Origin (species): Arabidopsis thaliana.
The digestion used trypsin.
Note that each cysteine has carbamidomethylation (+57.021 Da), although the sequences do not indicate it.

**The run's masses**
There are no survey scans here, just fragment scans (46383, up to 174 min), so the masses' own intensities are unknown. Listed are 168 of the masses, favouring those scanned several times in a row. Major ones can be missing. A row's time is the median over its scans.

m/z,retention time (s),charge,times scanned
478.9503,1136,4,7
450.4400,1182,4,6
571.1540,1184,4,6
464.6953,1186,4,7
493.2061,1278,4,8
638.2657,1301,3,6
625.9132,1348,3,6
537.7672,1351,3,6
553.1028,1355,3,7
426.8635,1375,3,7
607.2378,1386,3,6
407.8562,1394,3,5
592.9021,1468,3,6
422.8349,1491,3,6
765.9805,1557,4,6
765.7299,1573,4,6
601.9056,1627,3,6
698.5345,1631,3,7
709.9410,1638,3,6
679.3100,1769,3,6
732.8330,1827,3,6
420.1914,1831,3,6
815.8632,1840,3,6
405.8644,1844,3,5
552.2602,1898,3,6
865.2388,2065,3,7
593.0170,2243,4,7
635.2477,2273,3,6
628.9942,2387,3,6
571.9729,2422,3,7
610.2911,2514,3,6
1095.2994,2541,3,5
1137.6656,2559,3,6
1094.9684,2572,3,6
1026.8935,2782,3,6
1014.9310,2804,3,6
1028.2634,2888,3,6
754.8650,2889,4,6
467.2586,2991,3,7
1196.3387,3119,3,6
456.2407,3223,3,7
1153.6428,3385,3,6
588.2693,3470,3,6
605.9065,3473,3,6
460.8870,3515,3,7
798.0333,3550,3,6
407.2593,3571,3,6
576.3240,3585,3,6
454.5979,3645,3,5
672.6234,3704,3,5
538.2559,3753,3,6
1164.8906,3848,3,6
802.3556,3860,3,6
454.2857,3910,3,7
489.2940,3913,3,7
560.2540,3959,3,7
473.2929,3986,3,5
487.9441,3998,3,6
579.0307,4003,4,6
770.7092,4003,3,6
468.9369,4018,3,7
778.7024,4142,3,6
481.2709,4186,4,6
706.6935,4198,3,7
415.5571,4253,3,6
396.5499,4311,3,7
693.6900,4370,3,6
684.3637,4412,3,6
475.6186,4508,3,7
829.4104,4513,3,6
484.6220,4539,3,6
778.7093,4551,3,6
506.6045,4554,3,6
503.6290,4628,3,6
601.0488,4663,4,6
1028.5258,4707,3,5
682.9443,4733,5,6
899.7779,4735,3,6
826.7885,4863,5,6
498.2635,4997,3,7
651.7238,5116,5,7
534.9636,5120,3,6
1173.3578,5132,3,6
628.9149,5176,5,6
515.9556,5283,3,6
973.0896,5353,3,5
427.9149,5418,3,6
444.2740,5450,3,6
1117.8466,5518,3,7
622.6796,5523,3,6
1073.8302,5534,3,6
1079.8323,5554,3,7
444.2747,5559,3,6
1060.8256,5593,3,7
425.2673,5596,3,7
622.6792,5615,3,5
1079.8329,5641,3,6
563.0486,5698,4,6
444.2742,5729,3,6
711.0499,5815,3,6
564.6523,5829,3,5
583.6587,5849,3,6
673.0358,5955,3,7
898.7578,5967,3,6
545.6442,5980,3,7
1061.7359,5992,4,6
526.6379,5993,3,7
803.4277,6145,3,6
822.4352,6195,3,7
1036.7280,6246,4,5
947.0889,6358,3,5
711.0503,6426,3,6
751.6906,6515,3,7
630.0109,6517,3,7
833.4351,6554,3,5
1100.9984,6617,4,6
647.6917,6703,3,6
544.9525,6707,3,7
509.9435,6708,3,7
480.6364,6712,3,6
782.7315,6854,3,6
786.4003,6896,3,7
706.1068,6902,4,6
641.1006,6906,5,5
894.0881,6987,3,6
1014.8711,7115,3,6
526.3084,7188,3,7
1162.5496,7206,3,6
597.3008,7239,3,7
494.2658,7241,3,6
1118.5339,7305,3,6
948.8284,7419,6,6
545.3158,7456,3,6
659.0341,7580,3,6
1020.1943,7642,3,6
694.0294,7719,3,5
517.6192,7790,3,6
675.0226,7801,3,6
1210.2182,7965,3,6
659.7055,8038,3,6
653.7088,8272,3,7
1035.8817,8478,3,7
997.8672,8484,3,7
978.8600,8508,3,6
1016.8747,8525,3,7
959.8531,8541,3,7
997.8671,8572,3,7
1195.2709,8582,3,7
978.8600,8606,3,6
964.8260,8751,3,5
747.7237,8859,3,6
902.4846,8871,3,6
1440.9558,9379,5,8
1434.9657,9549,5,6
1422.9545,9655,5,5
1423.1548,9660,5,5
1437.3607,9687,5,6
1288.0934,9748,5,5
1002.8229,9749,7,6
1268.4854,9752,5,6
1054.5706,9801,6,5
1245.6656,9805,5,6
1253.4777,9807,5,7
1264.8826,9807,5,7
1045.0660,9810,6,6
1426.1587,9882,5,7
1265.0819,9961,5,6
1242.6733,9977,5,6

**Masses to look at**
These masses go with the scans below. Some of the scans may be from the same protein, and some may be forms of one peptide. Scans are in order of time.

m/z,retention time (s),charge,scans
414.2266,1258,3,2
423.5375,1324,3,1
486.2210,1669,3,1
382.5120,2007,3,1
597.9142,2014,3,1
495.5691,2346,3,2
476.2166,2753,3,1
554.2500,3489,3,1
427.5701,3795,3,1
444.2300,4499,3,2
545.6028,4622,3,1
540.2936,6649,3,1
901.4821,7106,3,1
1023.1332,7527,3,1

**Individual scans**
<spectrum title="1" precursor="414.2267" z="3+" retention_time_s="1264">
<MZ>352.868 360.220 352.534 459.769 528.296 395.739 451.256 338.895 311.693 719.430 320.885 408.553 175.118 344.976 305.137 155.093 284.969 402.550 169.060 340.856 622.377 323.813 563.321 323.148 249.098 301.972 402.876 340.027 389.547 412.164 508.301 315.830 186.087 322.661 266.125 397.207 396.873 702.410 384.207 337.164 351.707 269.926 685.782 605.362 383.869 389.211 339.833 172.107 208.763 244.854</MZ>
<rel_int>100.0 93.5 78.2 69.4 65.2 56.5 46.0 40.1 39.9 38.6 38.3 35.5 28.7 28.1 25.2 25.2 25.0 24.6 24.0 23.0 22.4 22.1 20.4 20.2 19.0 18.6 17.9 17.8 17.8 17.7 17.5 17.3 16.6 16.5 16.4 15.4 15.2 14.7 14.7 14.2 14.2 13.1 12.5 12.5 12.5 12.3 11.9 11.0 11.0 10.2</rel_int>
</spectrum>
Interpreted peaks: 352.868 is y_9(3+) M+1; 360.220 is y_6(2+); 352.534 is y_9(3+); 459.769 is y_8(2+); 528.296 is y_9(2+); 395.739 is y_7(2+); 451.256 is y_8-NH3(2+); 311.693 is y_5(2+); 719.430 is y_6; 408.553 is parent-NH3(3+); 175.118 is y_1; 305.137 is b_3-H2O; 169.060 is b_2-NH3; 622.377 is y_5; 323.148 is b_3; 508.301 is y_4-NH3; 186.087 is b_2; 266.125 is internal-QH; 702.410 is y_6-NH3; 337.164 is internal-HQA; 351.707 is y_6-NH3(2+)
Leading candidate: GQHQAPPPRPR
Assignment confidence: secure, 99%
Source protein: Transcription factor 25 (At2g46900, A0A178VSX5)

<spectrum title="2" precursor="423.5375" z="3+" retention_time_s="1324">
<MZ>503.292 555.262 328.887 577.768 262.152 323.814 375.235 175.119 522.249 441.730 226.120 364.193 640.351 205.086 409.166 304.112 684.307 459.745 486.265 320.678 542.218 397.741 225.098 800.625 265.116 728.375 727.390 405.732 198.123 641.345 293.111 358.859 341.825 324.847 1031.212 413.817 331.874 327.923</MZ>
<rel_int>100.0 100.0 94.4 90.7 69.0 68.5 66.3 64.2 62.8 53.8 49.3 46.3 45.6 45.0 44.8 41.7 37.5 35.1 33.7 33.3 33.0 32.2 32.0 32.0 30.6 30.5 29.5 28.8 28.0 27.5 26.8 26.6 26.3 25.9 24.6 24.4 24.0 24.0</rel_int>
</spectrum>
Interpreted peaks: 503.292 is y_4; 577.768 is y_10-NH3(2+); 262.152 is y_2; 375.235 is y_3; 175.119 is y_1; 522.249 is y_9(2+); 226.120 is b_2; 364.193 is y_6(2+); 640.351 is y_5; 486.265 is y_4-NH3; 320.678 is y_5(2+); 542.218 is b_5; 225.098 is internal-SH; 727.390 is y_6; 198.123 is a_2
Leading candidate: PQSNDSHQLSR
Assignment confidence: secure, 99%
Source protein: A_IG002N01.4 protein (A_IG002N01.4, O04604)

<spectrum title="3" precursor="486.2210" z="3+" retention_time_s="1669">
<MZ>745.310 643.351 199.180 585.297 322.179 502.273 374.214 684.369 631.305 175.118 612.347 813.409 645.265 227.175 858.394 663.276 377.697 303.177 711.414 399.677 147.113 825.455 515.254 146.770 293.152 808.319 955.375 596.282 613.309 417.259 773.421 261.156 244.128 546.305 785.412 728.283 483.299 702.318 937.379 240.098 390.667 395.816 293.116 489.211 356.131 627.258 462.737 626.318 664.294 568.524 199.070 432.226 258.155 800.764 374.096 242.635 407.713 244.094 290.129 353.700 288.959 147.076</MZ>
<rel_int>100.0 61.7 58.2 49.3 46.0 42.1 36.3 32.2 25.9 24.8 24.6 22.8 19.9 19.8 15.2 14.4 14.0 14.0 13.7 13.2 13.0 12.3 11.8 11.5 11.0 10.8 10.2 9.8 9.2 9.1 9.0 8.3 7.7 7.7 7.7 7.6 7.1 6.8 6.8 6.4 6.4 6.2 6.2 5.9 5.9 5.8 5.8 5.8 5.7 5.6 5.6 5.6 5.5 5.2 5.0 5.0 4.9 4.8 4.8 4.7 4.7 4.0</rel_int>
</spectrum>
Interpreted peaks: 502.273 is y_4; 374.214 is y_3; 631.305 is y_5; 175.118 is y_1; 645.265 is b_6-H2O; 663.276 is b_6; 303.177 is y_2; 808.319 is b_7-H2O; 955.375 is b_8; 613.309 is y_5-H2O; 937.379 is b_8-H2O; 489.211 is b_4
Leading candidate: YTHSSSYEQAQR
Assignment confidence: secure, 98%
Source protein: Transcription factor 25 (At2g46900, A0A178VSX5)

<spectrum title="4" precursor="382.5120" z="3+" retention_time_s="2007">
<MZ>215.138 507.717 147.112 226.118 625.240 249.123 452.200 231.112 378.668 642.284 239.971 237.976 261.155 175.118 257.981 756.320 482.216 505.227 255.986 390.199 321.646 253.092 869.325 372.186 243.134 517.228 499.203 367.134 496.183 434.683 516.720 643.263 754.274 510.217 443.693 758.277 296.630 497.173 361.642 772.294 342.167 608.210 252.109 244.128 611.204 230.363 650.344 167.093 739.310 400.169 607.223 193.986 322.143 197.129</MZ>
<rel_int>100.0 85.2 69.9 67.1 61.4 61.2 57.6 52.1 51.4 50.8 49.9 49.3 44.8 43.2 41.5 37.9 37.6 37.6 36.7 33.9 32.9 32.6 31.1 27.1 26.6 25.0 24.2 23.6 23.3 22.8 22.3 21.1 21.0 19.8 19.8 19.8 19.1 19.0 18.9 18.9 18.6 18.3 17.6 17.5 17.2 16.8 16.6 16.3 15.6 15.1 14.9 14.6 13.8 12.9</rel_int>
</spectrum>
Interpreted peaks: 215.138 is a_2; 507.717 is y_8-H2O(2+); 147.112 is y_1; 452.200 is y_7(2+); 378.668 is b_6(2+); 642.284 is y_5; 261.155 is y_2; 756.320 is b_6; 505.227 is y_4; 390.199 is b_3; 321.646 is y_5(2+); 253.092 is internal-HD; 372.186 is b_3-H2O; 243.134 is b_2; 367.134 is internal-NHD; 434.683 is b_7-NH3(2+); 516.720 is y_8(2+); 443.693 is y_7-NH3(2+); 252.109 is internal-NH; 244.128 is y_2-NH3; 739.310 is b_6-NH3
Leading candidate: LEFNHDENK
Assignment confidence: secure, 99%
Source protein: Transcription factor 25 (At2g46900, A0A178VSX5)

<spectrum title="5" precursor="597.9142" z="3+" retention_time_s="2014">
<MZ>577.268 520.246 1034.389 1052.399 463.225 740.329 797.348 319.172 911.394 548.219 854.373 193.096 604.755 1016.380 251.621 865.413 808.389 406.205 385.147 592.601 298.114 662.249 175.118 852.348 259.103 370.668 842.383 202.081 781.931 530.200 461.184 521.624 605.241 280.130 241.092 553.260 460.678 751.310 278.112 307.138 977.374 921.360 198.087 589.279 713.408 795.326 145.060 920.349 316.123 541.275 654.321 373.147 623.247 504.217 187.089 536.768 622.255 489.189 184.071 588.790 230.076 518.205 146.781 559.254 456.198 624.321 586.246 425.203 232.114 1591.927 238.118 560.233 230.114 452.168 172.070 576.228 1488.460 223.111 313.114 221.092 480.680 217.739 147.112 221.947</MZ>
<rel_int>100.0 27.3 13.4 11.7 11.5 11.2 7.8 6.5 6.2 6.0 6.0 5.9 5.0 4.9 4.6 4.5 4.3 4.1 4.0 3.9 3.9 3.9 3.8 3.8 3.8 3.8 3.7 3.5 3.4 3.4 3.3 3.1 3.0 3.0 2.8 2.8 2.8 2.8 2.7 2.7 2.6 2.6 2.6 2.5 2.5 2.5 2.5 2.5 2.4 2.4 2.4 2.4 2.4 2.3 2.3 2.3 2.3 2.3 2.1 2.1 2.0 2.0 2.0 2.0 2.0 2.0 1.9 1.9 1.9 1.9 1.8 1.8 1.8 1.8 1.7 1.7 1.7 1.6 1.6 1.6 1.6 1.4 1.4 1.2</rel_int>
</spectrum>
Interpreted peaks: 577.268 is y_7; 520.246 is y_6; 1034.389 is b_15-H2O; 1052.399 is b_15; 463.225 is y_5; 740.329 is y_8; 797.348 is y_9; 319.172 is y_3; 911.394 is y_11; 854.373 is y_10; 193.096 is internal-YG-CO; 604.755 is y_16-H2O(2+); 251.621 is y_6-H2O(2+); 406.205 is y_4; 385.147 is b_6-H2O; 298.114 is b_5-H2O; 662.249 is b_9-H2O; 175.118 is y_1; 259.103 is b_4; 370.668 is y_8(2+); 202.081 is b_3; 280.130 is y_7-H2O(2+); 241.092 is b_4-H2O; 278.112 is internal-YGG; 977.374 is b_14-H2O; 921.360 is b_13-H2O M+1; 145.060 is internal-GS; 920.349 is b_13-H2O; 316.123 is b_5; 184.071 is b_3-H2O; 559.254 is y_7-H2O; 456.198 is y_11(2+); 232.114 is y_5(2+); 172.070 is internal-GGG; 223.111 is y_5-H2O(2+); 221.092 is internal-YG
Leading candidate: GGSGGSYGGGGSGGGYGGGSGSR
Assignment confidence: secure, 99%
Source protein: Keratin, type I cytoskeletal 9 (KRT9, P35527, Homo sapiens) (or a close relative), a common contaminant

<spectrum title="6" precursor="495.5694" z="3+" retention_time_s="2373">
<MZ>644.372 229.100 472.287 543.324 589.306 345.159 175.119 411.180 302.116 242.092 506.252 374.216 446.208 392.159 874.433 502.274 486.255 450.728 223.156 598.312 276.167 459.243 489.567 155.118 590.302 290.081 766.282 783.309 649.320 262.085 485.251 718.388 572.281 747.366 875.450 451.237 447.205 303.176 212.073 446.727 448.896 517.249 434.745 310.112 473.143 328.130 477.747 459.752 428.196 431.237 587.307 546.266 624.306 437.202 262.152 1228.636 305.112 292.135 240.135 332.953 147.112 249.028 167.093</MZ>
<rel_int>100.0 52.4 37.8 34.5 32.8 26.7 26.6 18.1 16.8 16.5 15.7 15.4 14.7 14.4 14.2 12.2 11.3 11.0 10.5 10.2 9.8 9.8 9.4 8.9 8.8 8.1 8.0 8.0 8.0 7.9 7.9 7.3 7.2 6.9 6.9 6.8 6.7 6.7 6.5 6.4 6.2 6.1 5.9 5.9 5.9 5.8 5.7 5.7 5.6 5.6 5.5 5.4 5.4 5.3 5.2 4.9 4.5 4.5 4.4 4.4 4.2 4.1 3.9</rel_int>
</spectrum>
Interpreted peaks: 589.306 is y_5; 175.119 is y_1; 506.252 is y_9(2+); 374.216 is y_3; 392.159 is b_7(2+); 874.433 is y_8; 502.274 is y_4; 598.312 is y_11(2+); 489.567 is parent-H2O(3+); 290.081 is b_2; 783.309 is b_7; 262.085 is a_2; 485.251 is y_4-NH3; 572.281 is y_5-NH3; 303.176 is y_2; 310.112 is internal-HGD
Leading candidate: CEALHGDISQAQR
Assignment confidence: secure, 99%
Source protein: DEAD-box ATP-dependent RNA helicase 9, mitochondrial (RH9, Q9LUW6)

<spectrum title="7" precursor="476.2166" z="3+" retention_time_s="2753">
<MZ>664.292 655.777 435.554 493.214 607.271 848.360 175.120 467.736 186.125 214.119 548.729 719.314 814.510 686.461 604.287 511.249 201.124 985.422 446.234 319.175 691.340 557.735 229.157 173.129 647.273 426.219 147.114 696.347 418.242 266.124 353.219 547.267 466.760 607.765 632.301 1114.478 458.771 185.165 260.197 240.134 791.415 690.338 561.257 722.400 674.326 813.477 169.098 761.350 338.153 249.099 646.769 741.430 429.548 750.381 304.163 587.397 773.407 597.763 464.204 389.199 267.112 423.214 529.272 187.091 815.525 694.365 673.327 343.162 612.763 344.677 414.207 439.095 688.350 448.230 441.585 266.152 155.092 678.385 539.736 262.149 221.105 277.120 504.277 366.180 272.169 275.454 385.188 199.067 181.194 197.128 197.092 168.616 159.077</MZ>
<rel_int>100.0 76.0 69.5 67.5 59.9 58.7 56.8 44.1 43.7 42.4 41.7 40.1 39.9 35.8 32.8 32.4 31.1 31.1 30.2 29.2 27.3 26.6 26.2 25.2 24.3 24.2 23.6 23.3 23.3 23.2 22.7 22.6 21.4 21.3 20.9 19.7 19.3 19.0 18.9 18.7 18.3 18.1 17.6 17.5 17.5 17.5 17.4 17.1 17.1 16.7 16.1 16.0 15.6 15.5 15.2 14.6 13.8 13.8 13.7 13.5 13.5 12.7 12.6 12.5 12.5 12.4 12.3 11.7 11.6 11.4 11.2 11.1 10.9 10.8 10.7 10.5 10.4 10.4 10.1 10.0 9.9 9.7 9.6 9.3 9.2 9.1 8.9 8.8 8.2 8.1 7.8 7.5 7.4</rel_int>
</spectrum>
Interpreted peaks: 664.292 is y_11(2+); 655.777 is y_11-NH3(2+); 493.214 is y_8(2+); 607.271 is y_10(2+); 848.360 is y_7; 175.120 is y_1; 186.125 is a_2; 214.119 is b_2; 548.729 is y_9-H2O(2+); 719.314 is y_6; 604.287 is y_5; 985.422 is y_8; 557.735 is y_9(2+); 547.267 is y_4; 304.163 is y_2; 343.162 is internal-NVE; 366.180 is internal-VEH; 197.092 is b_2-NH3
Leading candidate: VNVEHEDGGWER
Assignment confidence: secure, 99%
Source protein: DNA/RNA-binding protein Alba-like domain-containing protein (AN1_LOCUS6637, A0A654EPD5)

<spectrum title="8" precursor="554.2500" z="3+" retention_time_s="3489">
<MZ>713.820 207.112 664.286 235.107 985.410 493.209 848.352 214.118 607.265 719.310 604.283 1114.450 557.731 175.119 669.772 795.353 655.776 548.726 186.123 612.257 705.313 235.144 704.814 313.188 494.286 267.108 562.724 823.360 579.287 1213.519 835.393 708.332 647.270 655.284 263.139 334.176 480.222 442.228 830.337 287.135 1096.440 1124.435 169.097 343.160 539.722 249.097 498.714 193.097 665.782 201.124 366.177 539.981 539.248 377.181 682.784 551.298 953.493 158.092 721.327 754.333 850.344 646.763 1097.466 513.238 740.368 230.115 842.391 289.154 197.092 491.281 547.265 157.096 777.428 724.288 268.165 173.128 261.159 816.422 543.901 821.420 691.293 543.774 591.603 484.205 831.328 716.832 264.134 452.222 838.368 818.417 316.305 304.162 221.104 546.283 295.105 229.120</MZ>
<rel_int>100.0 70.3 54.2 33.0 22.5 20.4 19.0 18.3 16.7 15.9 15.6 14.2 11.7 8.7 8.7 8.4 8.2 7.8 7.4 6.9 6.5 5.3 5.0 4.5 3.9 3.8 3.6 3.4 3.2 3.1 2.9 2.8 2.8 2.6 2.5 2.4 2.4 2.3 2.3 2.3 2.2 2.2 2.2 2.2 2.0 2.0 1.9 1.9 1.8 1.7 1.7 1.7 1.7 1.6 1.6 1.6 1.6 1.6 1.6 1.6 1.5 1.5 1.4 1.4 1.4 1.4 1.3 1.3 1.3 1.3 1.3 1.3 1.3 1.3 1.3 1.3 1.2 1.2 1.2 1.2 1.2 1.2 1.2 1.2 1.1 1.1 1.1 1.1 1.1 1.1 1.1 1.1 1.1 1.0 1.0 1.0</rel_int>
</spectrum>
Compared with scan 7, this peptide measures about 234.10 Da heavier. Recurring here: that scan's y_5, y_6, y_7, y_8, y_8(2+), y_9(2+), y_10(2+) and y_11(2+).
Interpreted peaks: 713.820 is y_12(2+); 207.112 is a_2; 664.286 is y_11(2+); 235.107 is b_2; 985.410 is y_8; 493.209 is y_8(2+); 848.352 is y_7; 214.118 is internal-VN; 607.265 is y_10(2+); 719.310 is y_6; 604.283 is y_5; 1114.450 is y_9; 557.731 is y_9(2+); 175.119 is y_1; 795.353 is y_13(2+); 655.776 is y_11-NH3(2+); 548.726 is y_9-H2O(2+); 186.123 is internal-VN-CO; 705.313 is y_12-NH3(2+); 235.144 is internal-YV-CO; 704.814 is y_12-H2O(2+); 313.188 is internal-VNV; 267.108 is internal-EH; 1213.519 is y_10; 655.284 is y_11-H2O(2+); 263.139 is internal-YV; 334.176 is b_3; 480.222 is internal-NVEH; 442.228 is internal-VNVE; 830.337 is y_7-H2O; 287.135 is y_2-NH3; 1096.440 is y_9-H2O; 343.160 is internal-NVE; 249.097 is internal-EH-H2O; 201.124 is internal-VE-CO; 366.177 is internal-VEH; 377.181 is internal-YVN; 158.092 is y_1-NH3; 547.265 is y_4; 484.205 is y_8-H2O(2+); 831.328 is y_7-NH3; 304.162 is y_2; 229.120 is internal-VE
Leading candidate: AYVNVEHEDGGWER
Assignment confidence: secure, 99%
Source protein: DNA/RNA-binding protein Alba-like domain-containing protein (AN1_LOCUS6637, A0A654EPD5)

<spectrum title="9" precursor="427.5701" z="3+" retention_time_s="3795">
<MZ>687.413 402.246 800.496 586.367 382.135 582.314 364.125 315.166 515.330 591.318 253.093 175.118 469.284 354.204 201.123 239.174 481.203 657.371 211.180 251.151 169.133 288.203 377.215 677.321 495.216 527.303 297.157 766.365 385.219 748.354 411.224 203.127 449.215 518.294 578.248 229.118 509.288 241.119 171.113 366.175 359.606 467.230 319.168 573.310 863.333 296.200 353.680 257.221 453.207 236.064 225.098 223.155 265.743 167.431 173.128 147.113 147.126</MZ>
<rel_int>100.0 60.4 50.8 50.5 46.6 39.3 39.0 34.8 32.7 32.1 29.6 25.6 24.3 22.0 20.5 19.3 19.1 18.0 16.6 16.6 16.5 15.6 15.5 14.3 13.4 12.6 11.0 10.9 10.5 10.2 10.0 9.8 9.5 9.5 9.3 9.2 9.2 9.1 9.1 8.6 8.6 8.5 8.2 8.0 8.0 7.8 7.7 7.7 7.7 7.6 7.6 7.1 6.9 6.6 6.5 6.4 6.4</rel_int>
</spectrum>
Interpreted peaks: 687.413 is y_6; 402.246 is y_3; 800.496 is y_7; 586.367 is y_5; 382.135 is internal-EDH; 582.314 is y_10-H2O(2+); 364.125 is internal-EDH-H2O; 515.330 is y_4; 591.318 is y_10(2+); 253.093 is internal-DH; 175.118 is y_1; 469.284 is y_8(2+); 201.123 is a_2; 481.203 is b_4; 251.151 is internal-HL; 288.203 is y_2; 677.321 is b_6-H2O; 495.216 is internal-EDHL; 766.365 is b_7; 385.219 is y_3-NH3; 748.354 is b_7-H2O; 229.118 is b_2; 366.175 is internal-DHL; 453.207 is a_4; 225.098 is internal-DH-CO; 223.155 is internal-HL-CO
Leading candidate: VEDHLTALNLR
Assignment confidence: secure, 99%
Source protein: Paired amphipathic helix protein Sin3-like 3 (SNL3, O48686)

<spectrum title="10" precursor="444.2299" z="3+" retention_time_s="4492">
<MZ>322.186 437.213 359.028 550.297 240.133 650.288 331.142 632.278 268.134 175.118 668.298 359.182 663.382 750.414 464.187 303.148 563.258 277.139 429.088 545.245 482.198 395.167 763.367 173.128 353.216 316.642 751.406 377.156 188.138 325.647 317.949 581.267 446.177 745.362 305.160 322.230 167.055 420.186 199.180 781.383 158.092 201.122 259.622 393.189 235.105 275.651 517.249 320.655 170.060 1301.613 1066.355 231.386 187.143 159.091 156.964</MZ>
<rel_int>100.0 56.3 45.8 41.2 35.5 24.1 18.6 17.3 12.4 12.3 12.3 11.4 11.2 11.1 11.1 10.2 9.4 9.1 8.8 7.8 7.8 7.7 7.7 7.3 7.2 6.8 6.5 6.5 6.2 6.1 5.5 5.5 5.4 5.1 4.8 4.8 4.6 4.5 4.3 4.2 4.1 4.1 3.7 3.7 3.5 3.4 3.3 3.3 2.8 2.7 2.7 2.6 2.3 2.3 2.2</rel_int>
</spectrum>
Interpreted peaks: 322.186 is y_2; 437.213 is y_3; 550.297 is y_4; 650.288 is b_6-H2O; 175.118 is y_1; 668.298 is b_6; 663.382 is y_5; 750.414 is y_6; 464.187 is b_4-H2O; 563.258 is b_5-H2O; 482.198 is b_4; 395.167 is b_3; 763.367 is b_7-H2O; 173.128 is internal-SL-CO; 377.156 is b_3-H2O; 325.647 is b_6-H2O(2+); 581.267 is b_5; 305.160 is y_2-NH3; 420.186 is y_3-NH3; 781.383 is b_7; 158.092 is y_1-NH3; 201.122 is internal-SL; 275.651 is y_4(2+)
Leading candidate: EQHSVSLLDFR
Assignment confidence: secure, 99%
Source protein: Transcriptional regulator of RNA polII, SAGA, subunit (A0MFB4)

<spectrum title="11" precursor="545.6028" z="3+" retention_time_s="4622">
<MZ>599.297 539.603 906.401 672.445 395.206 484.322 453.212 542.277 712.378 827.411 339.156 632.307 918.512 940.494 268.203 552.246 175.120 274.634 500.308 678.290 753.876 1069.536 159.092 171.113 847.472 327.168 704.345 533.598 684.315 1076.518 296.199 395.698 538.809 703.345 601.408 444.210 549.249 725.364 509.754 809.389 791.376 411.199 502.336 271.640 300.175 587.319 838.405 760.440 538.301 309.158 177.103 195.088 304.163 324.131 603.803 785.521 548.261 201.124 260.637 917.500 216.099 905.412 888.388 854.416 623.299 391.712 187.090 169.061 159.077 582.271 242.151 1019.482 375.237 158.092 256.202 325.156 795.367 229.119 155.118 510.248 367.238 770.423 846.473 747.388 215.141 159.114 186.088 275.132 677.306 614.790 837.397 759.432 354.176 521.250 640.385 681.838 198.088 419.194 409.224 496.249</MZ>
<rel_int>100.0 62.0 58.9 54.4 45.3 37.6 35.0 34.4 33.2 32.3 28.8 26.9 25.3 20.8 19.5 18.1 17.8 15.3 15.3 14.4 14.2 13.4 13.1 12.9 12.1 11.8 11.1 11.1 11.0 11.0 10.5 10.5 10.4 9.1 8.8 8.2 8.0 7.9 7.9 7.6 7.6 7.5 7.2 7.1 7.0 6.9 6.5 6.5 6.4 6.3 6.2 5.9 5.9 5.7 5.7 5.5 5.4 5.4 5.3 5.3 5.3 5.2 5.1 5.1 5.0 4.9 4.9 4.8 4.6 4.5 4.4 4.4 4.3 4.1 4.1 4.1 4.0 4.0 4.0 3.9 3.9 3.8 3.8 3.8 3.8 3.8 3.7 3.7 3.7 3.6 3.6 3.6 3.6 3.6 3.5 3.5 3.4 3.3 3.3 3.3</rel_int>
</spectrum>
Interpreted peaks: 599.297 is y_5; 539.603 is parent-H2O(3+); 906.401 is b_9-NH3; 395.206 is y_3; 453.212 is b_9-H2O(2+); 542.277 is y_4; 712.378 is y_6; 827.411 is y_7; 339.156 is b_7-H2O(2+); 632.307 is y_11(2+); 940.494 is y_8; 175.120 is y_1; 274.634 is b_6-H2O(2+); 678.290 is b_7-NH3; 753.876 is y_14(2+); 1069.536 is y_9; 171.113 is internal-LG; 1076.518 is b_11-NH3; 395.698 is b_8-H2O(2+); 549.249 is b_6-NH3; 725.364 is y_13(2+); 509.754 is b_10-H2O(2+); 791.376 is b_8-NH3; 411.199 is b_5-H2O; 271.640 is y_4(2+); 195.088 is internal-GH; 324.131 is internal-GHE; 603.803 is y_10(2+); 548.261 is b_6-H2O; 201.124 is internal-LD-CO; 905.412 is b_9-H2O; 169.061 is b_2-NH3; 582.271 is y_5-NH3; 1019.482 is b_10-NH3; 158.092 is a_2; 229.119 is internal-LD; 510.248 is b_10-NH3(2+); 186.088 is b_2; 677.306 is b_7-H2O; 354.176 is b_4-H2O
Leading candidate: QGSVGHELDLGFGYR
Assignment confidence: secure, 99%
Source protein: A_IG002N01.4 protein (A_IG002N01.4, O04604)

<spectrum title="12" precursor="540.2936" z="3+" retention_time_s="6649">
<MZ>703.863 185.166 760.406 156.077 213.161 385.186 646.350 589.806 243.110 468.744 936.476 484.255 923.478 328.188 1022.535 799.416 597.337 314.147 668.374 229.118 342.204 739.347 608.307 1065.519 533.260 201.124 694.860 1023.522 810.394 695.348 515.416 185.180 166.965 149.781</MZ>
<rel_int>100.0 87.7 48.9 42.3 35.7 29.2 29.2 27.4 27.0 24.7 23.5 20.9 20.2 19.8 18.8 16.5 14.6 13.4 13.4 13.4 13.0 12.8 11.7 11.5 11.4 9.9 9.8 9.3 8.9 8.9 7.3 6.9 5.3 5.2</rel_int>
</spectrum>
Interpreted peaks: 703.863 is y_13(2+); 185.166 is a_2; 760.406 is y_14(2+); 156.077 is y_1; 213.161 is b_2; 385.186 is y_4; 646.350 is y_12(2+); 589.806 is y_11(2+); 243.110 is y_2; 468.744 is y_9(2+); 936.476 is y_9; 484.255 is y_5; 328.188 is b_3; 1022.535 is b_9; 799.416 is y_8; 597.337 is y_6; 314.147 is y_3; 668.374 is y_7; 229.118 is internal-LD; 342.204 is internal-LDL; 1065.519 is y_10; 533.260 is y_10(2+); 201.124 is internal-LD-CO; 694.860 is y_13-H2O(2+)
Leading candidate: VLDLIEHMALVAASH
Assignment confidence: secure, 99%
Source protein: Glyceraldehyde-3-phosphate dehydrogenase GAPCP1, chloroplastic (GAPCP1, Q9SAJ6)

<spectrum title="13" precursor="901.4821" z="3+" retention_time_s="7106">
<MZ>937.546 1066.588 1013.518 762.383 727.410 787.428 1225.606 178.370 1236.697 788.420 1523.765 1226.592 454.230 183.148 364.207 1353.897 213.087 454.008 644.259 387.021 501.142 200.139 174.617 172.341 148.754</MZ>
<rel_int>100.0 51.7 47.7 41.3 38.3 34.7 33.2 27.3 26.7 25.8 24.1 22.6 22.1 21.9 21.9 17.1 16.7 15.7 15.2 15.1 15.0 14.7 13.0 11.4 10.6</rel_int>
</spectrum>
Interpreted peaks: 937.546 is y_8; 1066.588 is y_9; 1013.518 is b_8; 762.383 is b_13(2+); 727.410 is y_6; 787.428 is b_6; 1225.606 is b_10; 1236.697 is y_11; 788.420 is y_14-NH3(2+); 1523.765 is b_13; 454.230 is internal-PDLQ; 364.207 is y_6(2+); 213.087 is internal-PD
Leading candidate: RPVWFTPEPDLQGIEPLPLDLNR
Assignment confidence: probable, 90%
Source protein: RNA demethylase ALKBH9B (ALKBH9B, Q9SL49)

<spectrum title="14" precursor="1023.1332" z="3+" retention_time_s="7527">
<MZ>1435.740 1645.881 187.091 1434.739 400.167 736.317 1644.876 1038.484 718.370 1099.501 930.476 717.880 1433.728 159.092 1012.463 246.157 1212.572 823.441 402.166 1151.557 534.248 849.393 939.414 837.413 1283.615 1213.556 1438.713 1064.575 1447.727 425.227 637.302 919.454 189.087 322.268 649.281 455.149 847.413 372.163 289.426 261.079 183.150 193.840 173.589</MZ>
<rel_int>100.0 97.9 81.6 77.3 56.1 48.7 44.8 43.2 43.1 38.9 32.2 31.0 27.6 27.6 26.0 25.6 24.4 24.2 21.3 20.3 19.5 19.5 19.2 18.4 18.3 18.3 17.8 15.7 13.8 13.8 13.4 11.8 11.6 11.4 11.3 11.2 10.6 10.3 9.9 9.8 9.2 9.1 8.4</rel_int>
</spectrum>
Interpreted peaks: 736.317 is y_7; 1038.484 is b_9; 1099.501 is y_10; 159.092 is imm W; 1012.463 is y_9; 1212.572 is y_11; 1151.557 is b_10; 534.248 is y_5; 849.393 is y_8; 939.414 is b_8; 1283.615 is y_12; 649.281 is y_6
Leading candidate: LIHSDDEEVLTDACWALSYLSDGTNDK
Assignment confidence: probable, 90%
Source protein: Importin subunit alpha-1 (IMPA1, Q96321)

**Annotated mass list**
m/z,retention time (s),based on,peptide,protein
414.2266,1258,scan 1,GQHQAPPPRPR,Transcription factor 25 (A0A178VSX5)
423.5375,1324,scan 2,PQSNDSHQLSR,A_IG002N01.4 protein (O04604)
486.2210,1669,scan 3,YTHSSSYEQAQR,Transcription factor 25 (A0A178VSX5)
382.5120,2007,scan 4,LEFNHDENK,Transcription factor 25 (A0A178VSX5)
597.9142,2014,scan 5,GGSGGSYGGGGSGGGYGGGSGSR,"KRT9 of Homo sapiens (or a close relative), a contaminant"
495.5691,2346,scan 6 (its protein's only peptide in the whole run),CEALHGDISQAQR,RH9 (rests on one peptide)
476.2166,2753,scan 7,VNVEHEDGGWER,DNA/RNA-binding protein Alba-like domain-containing protein (A0A654EPD5)
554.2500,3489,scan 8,AYVNVEHEDGGWER,DNA/RNA-binding protein Alba-like domain-containing protein (A0A654EPD5)
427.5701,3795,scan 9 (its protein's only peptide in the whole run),VEDHLTALNLR,SNL3 (rests on one peptide)
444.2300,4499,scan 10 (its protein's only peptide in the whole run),EQHSVSLLDFR,"Transcriptional regulator of RNA polII, SAGA, subunit (A0MFB4) (rests on one peptide)"
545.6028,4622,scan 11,QGSVGHELDLGFGYR,A_IG002N01.4 protein (O04604)
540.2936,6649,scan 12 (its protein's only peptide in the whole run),VLDLIEHMALVAASH,GAPCP1 (rests on one peptide)
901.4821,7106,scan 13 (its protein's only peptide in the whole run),RPVWFTPEPDLQGIEPLPLDLNR,ALKBH9B (rests on one peptide)
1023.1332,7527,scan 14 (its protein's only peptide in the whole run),LIHSDDEEVLTDACWALSYLSDGTNDK,IMPA1 (rests on one peptide)

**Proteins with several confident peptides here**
- Scans 1, 3 and 4: 3 peptides of Transcription factor 25 (At2g46900, A0A178VSX5). These scans cover residues 228-239, 311-319 and 577-587 of its 627 residues.
- Scans 2 and 11: 2 peptides of A_IG002N01.4 protein (A_IG002N01.4, O04604). These scans cover residues 212-222 and 1014-1028 of its 1028 residues.
- Scans 7 and 8: 2 peptides of DNA/RNA-binding protein Alba-like domain-containing protein (AN1_LOCUS6637, A0A654EPD5). These scans cover residues 171-184 of its 350 residues.